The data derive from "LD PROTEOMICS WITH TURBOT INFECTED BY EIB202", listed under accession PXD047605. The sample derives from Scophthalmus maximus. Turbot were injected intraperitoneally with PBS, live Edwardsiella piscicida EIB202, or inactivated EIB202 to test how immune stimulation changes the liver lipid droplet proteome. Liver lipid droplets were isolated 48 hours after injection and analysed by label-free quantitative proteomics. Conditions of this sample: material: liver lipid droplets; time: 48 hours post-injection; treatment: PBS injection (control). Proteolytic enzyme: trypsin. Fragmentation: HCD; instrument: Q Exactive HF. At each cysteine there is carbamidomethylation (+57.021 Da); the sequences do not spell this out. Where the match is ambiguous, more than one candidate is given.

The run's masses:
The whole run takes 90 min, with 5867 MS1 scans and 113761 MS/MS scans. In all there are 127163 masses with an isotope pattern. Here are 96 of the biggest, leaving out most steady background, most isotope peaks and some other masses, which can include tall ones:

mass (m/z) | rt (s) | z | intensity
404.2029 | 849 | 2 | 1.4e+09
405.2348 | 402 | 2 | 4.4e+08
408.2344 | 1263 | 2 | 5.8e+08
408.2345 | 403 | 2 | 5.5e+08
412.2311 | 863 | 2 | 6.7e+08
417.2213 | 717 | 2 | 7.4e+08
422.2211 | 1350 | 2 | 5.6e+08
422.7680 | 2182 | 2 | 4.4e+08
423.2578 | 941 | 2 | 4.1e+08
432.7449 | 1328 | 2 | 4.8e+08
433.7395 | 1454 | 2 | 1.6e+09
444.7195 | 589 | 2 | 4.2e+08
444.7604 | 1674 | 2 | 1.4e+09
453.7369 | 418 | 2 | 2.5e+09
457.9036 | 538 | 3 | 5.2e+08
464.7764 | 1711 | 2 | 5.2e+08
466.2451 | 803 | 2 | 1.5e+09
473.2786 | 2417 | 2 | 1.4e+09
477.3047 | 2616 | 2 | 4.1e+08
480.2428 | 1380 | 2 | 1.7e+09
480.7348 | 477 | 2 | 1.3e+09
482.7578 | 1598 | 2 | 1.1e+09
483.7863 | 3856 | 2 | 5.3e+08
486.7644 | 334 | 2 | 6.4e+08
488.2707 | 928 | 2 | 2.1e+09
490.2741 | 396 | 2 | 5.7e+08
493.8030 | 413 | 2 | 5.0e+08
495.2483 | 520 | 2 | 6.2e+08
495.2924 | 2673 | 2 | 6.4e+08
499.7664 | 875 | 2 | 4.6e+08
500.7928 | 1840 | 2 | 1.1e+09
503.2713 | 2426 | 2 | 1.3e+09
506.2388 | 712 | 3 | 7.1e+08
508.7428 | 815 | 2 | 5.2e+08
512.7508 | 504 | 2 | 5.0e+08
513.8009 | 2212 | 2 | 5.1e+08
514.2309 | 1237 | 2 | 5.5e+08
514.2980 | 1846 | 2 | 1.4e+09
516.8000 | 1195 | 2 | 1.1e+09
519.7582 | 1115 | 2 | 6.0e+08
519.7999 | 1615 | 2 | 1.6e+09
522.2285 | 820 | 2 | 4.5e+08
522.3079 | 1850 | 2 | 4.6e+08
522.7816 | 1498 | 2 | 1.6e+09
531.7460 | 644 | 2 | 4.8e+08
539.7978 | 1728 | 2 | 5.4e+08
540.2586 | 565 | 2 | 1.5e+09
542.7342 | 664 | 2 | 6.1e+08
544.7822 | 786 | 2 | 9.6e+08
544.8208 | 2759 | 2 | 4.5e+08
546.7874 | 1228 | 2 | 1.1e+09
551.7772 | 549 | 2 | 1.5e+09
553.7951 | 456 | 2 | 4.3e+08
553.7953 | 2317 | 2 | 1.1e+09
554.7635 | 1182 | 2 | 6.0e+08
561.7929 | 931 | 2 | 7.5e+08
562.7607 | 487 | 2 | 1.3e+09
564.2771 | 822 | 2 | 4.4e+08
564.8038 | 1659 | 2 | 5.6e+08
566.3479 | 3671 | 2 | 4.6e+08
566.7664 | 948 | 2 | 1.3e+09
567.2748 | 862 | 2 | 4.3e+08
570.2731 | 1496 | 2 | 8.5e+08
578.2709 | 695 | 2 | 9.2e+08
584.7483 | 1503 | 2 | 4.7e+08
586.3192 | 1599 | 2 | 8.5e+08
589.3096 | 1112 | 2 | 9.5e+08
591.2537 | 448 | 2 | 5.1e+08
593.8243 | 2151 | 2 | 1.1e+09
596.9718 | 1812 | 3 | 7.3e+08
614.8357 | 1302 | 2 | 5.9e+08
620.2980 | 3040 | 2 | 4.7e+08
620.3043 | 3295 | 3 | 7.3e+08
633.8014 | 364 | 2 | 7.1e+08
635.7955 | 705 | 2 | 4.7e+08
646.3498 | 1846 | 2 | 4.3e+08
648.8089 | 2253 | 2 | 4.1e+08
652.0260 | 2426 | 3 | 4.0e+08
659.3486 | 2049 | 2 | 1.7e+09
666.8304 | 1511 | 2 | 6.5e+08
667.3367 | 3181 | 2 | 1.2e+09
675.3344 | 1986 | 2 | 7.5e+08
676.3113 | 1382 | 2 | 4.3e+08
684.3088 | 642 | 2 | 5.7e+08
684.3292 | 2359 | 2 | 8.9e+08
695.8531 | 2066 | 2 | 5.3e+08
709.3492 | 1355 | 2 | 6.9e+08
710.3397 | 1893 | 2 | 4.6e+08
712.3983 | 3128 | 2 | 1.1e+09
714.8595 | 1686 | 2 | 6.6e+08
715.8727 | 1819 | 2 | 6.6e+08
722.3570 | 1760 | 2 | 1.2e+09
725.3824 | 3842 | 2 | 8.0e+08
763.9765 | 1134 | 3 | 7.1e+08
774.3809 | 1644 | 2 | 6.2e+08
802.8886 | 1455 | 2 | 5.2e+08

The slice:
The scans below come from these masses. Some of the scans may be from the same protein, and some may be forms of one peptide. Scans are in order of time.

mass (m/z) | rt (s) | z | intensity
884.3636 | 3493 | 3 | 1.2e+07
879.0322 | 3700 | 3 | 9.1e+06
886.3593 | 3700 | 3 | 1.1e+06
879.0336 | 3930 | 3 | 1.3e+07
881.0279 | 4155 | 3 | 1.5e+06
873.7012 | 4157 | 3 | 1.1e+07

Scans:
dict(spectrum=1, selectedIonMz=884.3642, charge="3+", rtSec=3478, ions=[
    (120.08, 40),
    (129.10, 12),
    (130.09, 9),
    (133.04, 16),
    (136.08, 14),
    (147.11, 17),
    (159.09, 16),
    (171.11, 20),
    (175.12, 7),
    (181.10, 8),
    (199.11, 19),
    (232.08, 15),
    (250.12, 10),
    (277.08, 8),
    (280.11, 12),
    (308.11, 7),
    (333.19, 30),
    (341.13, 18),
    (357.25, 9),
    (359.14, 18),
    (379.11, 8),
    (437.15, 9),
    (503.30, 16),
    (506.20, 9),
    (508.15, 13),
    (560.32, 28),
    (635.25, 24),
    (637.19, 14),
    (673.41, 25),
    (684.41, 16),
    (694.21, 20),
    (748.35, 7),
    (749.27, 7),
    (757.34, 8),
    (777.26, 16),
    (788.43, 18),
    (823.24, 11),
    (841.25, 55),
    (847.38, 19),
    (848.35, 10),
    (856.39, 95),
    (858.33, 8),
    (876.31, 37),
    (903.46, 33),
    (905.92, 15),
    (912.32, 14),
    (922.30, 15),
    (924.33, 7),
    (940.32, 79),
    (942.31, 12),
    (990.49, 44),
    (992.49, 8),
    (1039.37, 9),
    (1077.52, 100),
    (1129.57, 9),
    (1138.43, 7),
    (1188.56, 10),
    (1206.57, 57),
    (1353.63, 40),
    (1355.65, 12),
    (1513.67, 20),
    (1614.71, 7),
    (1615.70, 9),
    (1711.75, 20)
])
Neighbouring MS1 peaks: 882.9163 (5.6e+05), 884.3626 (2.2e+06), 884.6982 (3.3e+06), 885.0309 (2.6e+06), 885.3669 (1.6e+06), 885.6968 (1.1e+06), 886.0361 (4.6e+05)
Best hit: ACM[+15.9949]EEGM[+15.9949]VPTCFESSDDLGGLWK
Confidence in the match: 99%
From: Flavin-containing monooxygenase (SMAX5B_017607, A0A2U9C3Z0)
Fragment assignments: [(1077.52, "y10"), (856.39, "y15^2"), (940.32, "b8"), (1206.57, "y11"), (841.25, "b7"), (990.49, "y9"), (1353.63, "y12"), (120.08, "Imm-F"), (903.46, "y8"), (333.19, "y2"), (560.32, "y5"), (673.41, "y6"), (635.25, "internal-PTCFE"), (171.11, "internal-LG"), (1711.75, "y15"), (1513.67, "y13"), (199.11, "internal-PT"), (847.38, "y15-H2O^2"), (788.43, "y7"), (359.14, "internal-PTC"), (341.13, "internal-PTC-H2O"), (147.11, "y1"), (159.09, "Imm-W"), (133.04, "Imm-C(cam)"), (777.26, "b7-CH4SO"), (503.30, "y4"), (232.08, "b2"), (905.92, "y16^2"), (912.32, "a8"), (508.15, "b4"), (129.10, "y1-H2O"), (280.11, "internal-CF-CO"), (823.24, "b7-H2O"), (1188.56, "y11-H2O"), (130.09, "y1-NH3"), (1615.70, "y14 M+1"), (506.20, "internal-PTCF"), (437.15, "internal-CFE"), (181.10, "internal-PT-H2O"), (379.11, "b3"), (277.08, "internal-M[+15.9949]E"), (308.11, "internal-CF"), (1138.43, "b10"), (1614.71, "y14")]

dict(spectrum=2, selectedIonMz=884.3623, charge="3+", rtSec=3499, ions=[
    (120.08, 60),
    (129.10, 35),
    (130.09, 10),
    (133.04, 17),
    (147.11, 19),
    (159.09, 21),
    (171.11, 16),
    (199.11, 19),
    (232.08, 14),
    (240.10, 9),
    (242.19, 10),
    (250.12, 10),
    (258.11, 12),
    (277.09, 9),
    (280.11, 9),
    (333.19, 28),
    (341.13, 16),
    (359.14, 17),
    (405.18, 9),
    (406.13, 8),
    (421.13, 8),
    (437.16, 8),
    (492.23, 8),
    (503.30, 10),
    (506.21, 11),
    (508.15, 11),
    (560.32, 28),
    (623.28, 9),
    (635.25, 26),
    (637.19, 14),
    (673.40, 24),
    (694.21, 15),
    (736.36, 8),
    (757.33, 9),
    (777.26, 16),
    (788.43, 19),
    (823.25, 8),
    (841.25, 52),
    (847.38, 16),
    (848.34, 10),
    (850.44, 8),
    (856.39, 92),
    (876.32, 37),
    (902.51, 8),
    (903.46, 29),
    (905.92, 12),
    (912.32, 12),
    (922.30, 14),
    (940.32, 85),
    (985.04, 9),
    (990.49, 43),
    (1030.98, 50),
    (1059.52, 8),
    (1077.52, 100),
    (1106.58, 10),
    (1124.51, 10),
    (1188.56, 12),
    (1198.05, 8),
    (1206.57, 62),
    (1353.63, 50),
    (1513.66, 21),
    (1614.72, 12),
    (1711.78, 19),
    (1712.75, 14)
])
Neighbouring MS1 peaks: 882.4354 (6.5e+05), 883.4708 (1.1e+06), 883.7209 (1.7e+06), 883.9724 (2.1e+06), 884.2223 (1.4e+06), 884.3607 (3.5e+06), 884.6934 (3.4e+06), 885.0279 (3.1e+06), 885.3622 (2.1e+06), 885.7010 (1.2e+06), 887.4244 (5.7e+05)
The same precursor as scan 1 and at about the same time. Shared peaks include scan 1's y10, y11, y12, y13, y14, y15, y15^2 and y16^2.
Best hit: ACM[+15.9949]EEGM[+15.9949]VPTCFESSDDLGGLWK
Confidence in the match: 99%
From: Flavin-containing monooxygenase (SMAX5B_017607, A0A2U9C3Z0)
Fragment assignments: [(1077.52, "y10"), (856.39, "y15^2"), (940.32, "b8"), (1206.57, "y11"), (120.08, "Imm-F"), (841.25, "b7"), (1353.63, "y12"), (990.49, "y9"), (876.32, "b8-CH4SO"), (129.10, "y1-H2O"), (903.46, "y8"), (333.19, "y2"), (560.32, "y5"), (635.25, "internal-PTCFE"), (673.40, "y6"), (1513.66, "y13"), (159.09, "Imm-W"), (1711.78, "y15"), (788.43, "y7"), (147.11, "y1"), (199.11, "internal-PT"), (359.14, "internal-PTC"), (133.04, "Imm-C(cam)"), (341.13, "internal-PTC-H2O"), (847.38, "y15-H2O^2"), (171.11, "internal-LG"), (777.26, "b7-CH4SO"), (694.21, "b6"), (637.19, "b5"), (232.08, "b2"), (1614.72, "y14"), (905.92, "y16^2"), (1188.56, "y11-H2O"), (506.21, "internal-PTCF"), (508.15, "b4"), (503.30, "y4"), (130.09, "y1-NH3"), (757.33, "y13^2"), (277.09, "internal-M[+15.9949]E"), (823.25, "b7-H2O"), (406.13, "internal-M[+15.9949]EE"), (1059.52, "y10-H2O")]

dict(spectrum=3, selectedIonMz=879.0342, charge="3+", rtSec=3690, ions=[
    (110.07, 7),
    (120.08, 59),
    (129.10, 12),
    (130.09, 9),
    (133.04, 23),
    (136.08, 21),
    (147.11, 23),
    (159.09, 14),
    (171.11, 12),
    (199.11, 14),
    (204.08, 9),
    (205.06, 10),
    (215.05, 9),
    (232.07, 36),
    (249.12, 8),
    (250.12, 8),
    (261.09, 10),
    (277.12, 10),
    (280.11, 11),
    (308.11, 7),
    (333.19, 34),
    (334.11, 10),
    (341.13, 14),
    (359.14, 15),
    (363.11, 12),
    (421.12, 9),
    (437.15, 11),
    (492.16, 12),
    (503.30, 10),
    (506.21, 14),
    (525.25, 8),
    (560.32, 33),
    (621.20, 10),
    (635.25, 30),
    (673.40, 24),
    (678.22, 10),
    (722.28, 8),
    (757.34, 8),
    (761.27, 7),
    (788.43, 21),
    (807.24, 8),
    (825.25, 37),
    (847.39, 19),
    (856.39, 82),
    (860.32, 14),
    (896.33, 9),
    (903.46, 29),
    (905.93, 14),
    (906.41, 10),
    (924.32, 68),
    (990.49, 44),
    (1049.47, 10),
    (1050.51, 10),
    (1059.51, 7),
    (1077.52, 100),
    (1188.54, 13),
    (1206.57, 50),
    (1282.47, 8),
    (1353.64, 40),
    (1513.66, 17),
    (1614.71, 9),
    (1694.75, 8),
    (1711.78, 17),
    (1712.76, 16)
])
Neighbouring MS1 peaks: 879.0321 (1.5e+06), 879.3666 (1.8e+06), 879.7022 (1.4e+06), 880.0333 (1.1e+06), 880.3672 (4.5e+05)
Compared with scan 2, the neutral mass is about 15.98 Da lighter. Shared peaks include scan 2's y11, y12, y13, y13^2, y14, y15, y15^2 and y16^2. Moved by the same mass: that scan's b4 to 492.16, b5 to 621.20, b6 to 678.22, b7 to 825.25, b8 to 924.32.
Best hit: ACMEEGM[+15.9949]VPTCFESSDDLGGLWK
Confidence in the match: 99%
From: Flavin-containing monooxygenase (SMAX5B_017607, A0A2U9C3Z0)
Fragment assignments: [(1077.52, "y10"), (856.39, "y15^2"), (924.32, "b8"), (120.08, "Imm-F"), (1206.57, "y11"), (990.49, "y9"), (1353.64, "y12"), (825.25, "b7"), (232.07, "b2"), (333.19, "y2"), (560.32, "y5"), (635.25, "internal-PTCFE"), (903.46, "y8"), (673.40, "y6"), (147.11, "y1"), (133.04, "Imm-C(cam)"), (788.43, "y7"), (847.39, "y15-H2O^2"), (1513.66, "y13"), (1711.78, "y15"), (359.14, "internal-PTC"), (159.09, "Imm-W"), (341.13, "internal-PTC-H2O"), (905.93, "y16^2"), (199.11, "internal-PT"), (506.21, "internal-PTCF"), (1188.54, "y11-H2O"), (129.10, "y1-H2O"), (492.16, "b4"), (171.11, "internal-LG"), (363.11, "b3"), (280.11, "internal-CF-CO"), (437.15, "internal-CFE"), (503.30, "y4"), (621.20, "b5"), (261.09, "internal-ME"), (205.06, "internal-GM[+15.9949]"), (277.12, "internal-FE"), (334.11, "internal-EGM[+15.9949]"), (678.22, "b6"), (204.08, "a2"), (896.33, "a8"), (130.09, "y1-NH3"), (421.12, "internal-CME"), (1614.71, "y14"), (1282.47, "b11"), (807.24, "b7-H2O"), (757.34, "y13^2"), (249.12, "internal-FE-CO"), (722.28, "internal-PTCFES"), (1694.75, "y15-NH3"), (308.11, "internal-CF"), (1059.51, "y10-H2O")]

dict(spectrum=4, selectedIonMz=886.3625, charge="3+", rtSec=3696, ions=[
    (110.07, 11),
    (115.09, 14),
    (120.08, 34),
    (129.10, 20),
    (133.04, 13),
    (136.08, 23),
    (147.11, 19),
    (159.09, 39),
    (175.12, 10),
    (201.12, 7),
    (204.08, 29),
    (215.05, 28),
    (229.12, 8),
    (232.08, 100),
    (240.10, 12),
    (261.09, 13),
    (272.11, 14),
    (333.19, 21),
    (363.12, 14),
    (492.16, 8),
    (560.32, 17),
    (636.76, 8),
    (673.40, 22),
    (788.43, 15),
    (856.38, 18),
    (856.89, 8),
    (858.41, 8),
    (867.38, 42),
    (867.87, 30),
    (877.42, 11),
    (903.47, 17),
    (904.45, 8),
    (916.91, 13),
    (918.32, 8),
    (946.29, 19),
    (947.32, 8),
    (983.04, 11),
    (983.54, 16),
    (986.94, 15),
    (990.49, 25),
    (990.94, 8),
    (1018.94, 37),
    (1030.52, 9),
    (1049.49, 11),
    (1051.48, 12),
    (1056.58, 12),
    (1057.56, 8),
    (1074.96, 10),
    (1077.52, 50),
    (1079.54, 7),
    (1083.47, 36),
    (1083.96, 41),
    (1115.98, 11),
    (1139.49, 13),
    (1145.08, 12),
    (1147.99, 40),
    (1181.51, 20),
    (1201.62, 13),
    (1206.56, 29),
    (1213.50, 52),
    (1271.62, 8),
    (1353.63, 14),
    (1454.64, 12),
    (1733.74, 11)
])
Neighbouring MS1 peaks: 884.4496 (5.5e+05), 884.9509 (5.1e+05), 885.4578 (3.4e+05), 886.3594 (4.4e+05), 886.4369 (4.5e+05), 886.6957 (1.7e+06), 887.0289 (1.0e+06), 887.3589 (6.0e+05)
Best hit: no peptide assigned

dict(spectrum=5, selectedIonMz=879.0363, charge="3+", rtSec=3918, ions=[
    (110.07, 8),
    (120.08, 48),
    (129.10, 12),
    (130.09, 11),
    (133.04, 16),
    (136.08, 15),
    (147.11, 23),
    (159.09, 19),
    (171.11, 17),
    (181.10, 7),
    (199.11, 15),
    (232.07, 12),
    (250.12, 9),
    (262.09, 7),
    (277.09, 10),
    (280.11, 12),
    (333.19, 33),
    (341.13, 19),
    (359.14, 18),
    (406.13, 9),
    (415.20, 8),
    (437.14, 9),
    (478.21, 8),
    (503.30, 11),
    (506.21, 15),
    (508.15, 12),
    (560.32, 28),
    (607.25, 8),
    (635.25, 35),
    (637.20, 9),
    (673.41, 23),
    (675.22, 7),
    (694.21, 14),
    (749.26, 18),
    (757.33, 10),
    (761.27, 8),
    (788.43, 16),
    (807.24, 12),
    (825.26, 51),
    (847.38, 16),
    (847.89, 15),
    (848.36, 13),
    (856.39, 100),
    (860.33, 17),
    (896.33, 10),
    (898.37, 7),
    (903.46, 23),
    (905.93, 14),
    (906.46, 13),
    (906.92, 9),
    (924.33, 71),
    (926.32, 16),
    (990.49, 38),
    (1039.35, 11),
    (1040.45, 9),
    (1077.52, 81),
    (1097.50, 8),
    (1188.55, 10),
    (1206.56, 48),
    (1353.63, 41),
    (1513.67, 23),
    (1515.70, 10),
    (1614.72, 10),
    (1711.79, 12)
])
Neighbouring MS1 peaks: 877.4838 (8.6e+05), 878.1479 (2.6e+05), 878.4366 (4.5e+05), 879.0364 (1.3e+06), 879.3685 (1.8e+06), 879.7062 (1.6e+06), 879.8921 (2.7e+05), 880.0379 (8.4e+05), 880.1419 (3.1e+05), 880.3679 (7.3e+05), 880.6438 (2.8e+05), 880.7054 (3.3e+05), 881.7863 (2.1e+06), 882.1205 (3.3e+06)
The same precursor as scan 3, but 4 min later. A modification may sit on another residue here, which would move the fragments between the two sites. Shared peaks include that scan's y11, y12, y13, y13^2, y14, y15, y15^2 and y16^2.
Best hit: ACM[+15.9949]EEGMVPTCFESSDDLGGLWK
Confidence in the match: 99%
From: Flavin-containing monooxygenase (SMAX5B_017607, A0A2U9C3Z0)
Fragment assignments: [(856.39, "y15^2"), (1077.52, "y10"), (924.33, "b8"), (825.26, "b7"), (120.08, "Imm-F"), (1206.56, "y11"), (1353.63, "y12"), (990.49, "y9"), (635.25, "internal-PTCFE"), (333.19, "y2"), (560.32, "y5"), (1513.67, "y13"), (903.46, "y8"), (673.41, "y6"), (147.11, "y1"), (341.13, "internal-PTC-H2O"), (159.09, "Imm-W"), (359.14, "internal-PTC"), (860.33, "b8-CH4SO"), (171.11, "internal-LG"), (788.43, "y7"), (133.04, "Imm-C(cam)"), (847.38, "y15-H2O^2"), (199.11, "internal-PT"), (506.21, "internal-PTCF"), (694.21, "b6"), (905.93, "y16^2"), (129.10, "y1-H2O"), (807.24, "b7-H2O"), (508.15, "b4"), (232.07, "b2"), (1711.79, "y15"), (130.09, "y1-NH3"), (503.30, "y4"), (757.33, "y13^2"), (1188.55, "y11-H2O"), (1614.72, "y14"), (277.09, "internal-M[+15.9949]E"), (896.33, "a8"), (637.20, "b5"), (406.13, "internal-M[+15.9949]EE"), (262.09, "internal-TC"), (181.10, "internal-PT-H2O")]

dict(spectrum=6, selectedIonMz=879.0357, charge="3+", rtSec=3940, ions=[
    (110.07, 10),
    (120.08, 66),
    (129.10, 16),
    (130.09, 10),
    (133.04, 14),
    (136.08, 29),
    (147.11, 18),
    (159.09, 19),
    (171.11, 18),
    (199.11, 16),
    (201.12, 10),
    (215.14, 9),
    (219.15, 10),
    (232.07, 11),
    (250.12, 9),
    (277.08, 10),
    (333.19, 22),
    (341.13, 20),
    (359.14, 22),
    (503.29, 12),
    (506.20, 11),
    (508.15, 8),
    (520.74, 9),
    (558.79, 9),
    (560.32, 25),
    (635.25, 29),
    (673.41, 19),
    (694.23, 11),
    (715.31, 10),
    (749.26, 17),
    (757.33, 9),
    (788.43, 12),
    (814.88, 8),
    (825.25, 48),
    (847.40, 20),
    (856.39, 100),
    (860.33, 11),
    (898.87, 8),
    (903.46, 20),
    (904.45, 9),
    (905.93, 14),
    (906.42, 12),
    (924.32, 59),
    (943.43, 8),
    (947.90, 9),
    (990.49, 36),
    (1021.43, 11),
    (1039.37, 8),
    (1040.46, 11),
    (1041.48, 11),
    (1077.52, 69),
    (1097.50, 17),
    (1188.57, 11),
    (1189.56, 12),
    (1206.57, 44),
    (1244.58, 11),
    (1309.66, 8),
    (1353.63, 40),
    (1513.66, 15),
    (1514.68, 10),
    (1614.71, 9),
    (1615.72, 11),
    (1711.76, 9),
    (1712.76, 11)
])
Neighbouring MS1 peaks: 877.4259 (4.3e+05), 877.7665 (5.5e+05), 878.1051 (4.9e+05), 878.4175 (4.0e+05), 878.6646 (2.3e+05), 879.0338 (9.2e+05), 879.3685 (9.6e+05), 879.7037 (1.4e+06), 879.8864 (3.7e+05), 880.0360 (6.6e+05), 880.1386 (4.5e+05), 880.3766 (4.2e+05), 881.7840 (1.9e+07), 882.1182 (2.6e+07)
Same precursor as scan 5 and at about the same time. Shared peaks include that scan's y11, y12, y13, y13^2, y14, y15, y15^2 and y16^2.
Best hit: ACM[+15.9949]EEGMVPTCFESSDDLGGLWK
Confidence in the match: 98%
From: Flavin-containing monooxygenase (SMAX5B_017607, A0A2U9C3Z0)
Fragment assignments: [(856.39, "y15^2"), (1077.52, "y10"), (120.08, "Imm-F"), (924.32, "b8"), (825.25, "b7"), (1206.57, "y11"), (1353.63, "y12"), (990.49, "y9"), (635.25, "internal-PTCFE"), (560.32, "y5"), (333.19, "y2"), (359.14, "internal-PTC"), (903.46, "y8"), (847.40, "y15-H2O^2"), (341.13, "internal-PTC-H2O"), (673.41, "y6"), (159.09, "Imm-W"), (147.11, "y1"), (171.11, "internal-LG"), (129.10, "y1-H2O"), (199.11, "internal-PT"), (1513.66, "y13"), (133.04, "Imm-C(cam)"), (905.93, "y16^2"), (503.29, "y4"), (1189.56, "y11-NH3"), (788.43, "y7"), (694.23, "b6"), (506.20, "internal-PTCF"), (1712.76, "y15 M+1"), (1615.72, "y14 M+1"), (860.33, "b8-CH4SO"), (1188.57, "y11-H2O"), (232.07, "b2"), (130.09, "y1-NH3"), (277.08, "internal-M[+15.9949]E"), (757.33, "y13^2"), (1614.71, "y14"), (1711.76, "y15"), (508.15, "b4")]

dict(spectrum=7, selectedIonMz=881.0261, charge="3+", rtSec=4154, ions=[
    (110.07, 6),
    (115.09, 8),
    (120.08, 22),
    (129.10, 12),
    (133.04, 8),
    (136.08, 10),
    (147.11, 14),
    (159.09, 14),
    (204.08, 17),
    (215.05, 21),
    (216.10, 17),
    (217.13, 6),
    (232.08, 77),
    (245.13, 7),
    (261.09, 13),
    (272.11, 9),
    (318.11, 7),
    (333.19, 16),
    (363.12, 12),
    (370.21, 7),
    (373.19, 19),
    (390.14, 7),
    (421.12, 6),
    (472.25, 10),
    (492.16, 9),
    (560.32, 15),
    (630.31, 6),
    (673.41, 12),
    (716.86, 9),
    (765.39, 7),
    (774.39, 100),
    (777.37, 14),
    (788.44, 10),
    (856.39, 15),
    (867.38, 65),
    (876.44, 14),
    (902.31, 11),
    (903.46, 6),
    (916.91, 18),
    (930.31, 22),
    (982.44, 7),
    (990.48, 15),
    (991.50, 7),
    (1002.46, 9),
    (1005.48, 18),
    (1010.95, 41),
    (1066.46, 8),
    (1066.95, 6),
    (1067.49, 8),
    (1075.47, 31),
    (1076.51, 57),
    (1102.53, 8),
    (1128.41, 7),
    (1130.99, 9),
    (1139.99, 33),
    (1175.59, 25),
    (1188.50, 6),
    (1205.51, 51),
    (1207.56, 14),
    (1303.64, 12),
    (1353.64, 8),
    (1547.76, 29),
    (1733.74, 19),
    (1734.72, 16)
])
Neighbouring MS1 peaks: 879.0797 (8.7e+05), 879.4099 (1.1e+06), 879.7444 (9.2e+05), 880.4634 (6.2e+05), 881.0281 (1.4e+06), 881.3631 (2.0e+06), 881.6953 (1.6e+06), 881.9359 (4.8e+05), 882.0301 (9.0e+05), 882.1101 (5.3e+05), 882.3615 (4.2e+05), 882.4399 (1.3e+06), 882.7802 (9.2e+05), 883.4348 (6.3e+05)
Best hit: no peptide assigned

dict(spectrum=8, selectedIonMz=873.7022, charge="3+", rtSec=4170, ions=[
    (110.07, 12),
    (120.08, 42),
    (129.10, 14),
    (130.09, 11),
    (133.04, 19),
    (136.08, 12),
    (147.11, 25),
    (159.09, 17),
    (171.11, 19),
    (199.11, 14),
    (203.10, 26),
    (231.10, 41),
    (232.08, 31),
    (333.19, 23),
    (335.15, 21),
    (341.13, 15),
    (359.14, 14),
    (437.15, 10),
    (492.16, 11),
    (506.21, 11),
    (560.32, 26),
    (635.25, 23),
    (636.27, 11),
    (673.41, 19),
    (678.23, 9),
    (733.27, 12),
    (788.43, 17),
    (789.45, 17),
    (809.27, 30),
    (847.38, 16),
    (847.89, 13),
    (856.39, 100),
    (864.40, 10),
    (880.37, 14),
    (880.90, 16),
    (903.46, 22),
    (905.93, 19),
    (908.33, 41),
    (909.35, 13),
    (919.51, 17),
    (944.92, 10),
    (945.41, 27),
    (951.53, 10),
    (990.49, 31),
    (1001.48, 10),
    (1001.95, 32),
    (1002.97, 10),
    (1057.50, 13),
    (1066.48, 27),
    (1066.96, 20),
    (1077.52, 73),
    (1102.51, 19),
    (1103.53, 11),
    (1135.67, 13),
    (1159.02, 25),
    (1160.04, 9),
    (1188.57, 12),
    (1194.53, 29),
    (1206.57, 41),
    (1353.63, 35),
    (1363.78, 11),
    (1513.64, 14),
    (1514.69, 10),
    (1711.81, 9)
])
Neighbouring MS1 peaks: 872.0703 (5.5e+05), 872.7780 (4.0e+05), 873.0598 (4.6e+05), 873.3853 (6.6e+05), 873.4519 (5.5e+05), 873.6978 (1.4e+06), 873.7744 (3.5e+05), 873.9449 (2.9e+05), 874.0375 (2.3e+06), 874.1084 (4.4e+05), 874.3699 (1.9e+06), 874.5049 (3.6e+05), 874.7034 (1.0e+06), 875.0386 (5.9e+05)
Relative to scan 3, this peptide measures about 16.00 Da lighter. Recurring here: that scan's y7, y8, y9, y10, y11, y12, y15^2 and y16^2. Moved by the same mass: scan 3's b7 to 809.27, b8 to 908.33.
Best hit: ACMEEGMVPTCFESSDDLGGLWK
Confidence in the match: 99%
From: Flavin-containing monooxygenase (SMAX5B_017607, A0A2U9C3Z0)
Fragment assignments: [(856.39, "y15^2"), (1077.52, "y10"), (120.08, "Imm-F"), (908.33, "b8"), (1206.57, "y11"), (1353.63, "y12"), (990.49, "y9"), (232.08, "b2"), (809.27, "b7"), (1194.53, "y21^2"), (560.32, "y5"), (147.11, "y1"), (635.25, "internal-PTCFE"), (333.19, "y2"), (903.46, "y8"), (673.41, "y6"), (133.04, "Imm-C(cam)"), (905.93, "y16^2"), (171.11, "internal-LG"), (788.43, "y7"), (159.09, "Imm-W"), (847.38, "y15-H2O^2"), (341.13, "internal-PTC-H2O"), (199.11, "internal-PT"), (359.14, "internal-PTC"), (129.10, "y1-H2O"), (1188.57, "y11-H2O"), (492.16, "b4"), (130.09, "y1-NH3"), (506.21, "internal-PTCF"), (437.15, "internal-CFE"), (678.23, "b6")]

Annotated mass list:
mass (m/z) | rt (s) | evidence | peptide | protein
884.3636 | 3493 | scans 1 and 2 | ACM[+15.9949]EEGM[+15.9949]VPTCFESSDDLGGLWK | Flavin-containing monooxygenase (A0A2U9C3Z0)
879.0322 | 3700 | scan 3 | ACMEEGM[+15.9949]VPTCFESSDDLGGLWK | Flavin-containing monooxygenase (A0A2U9C3Z0)
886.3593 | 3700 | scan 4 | unassigned | -
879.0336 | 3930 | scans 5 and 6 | ACM[+15.9949]EEGMVPTCFESSDDLGGLWK | Flavin-containing monooxygenase (A0A2U9C3Z0)
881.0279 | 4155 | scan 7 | unassigned | -
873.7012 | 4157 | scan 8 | ACMEEGMVPTCFESSDDLGGLWK | Flavin-containing monooxygenase (A0A2U9C3Z0)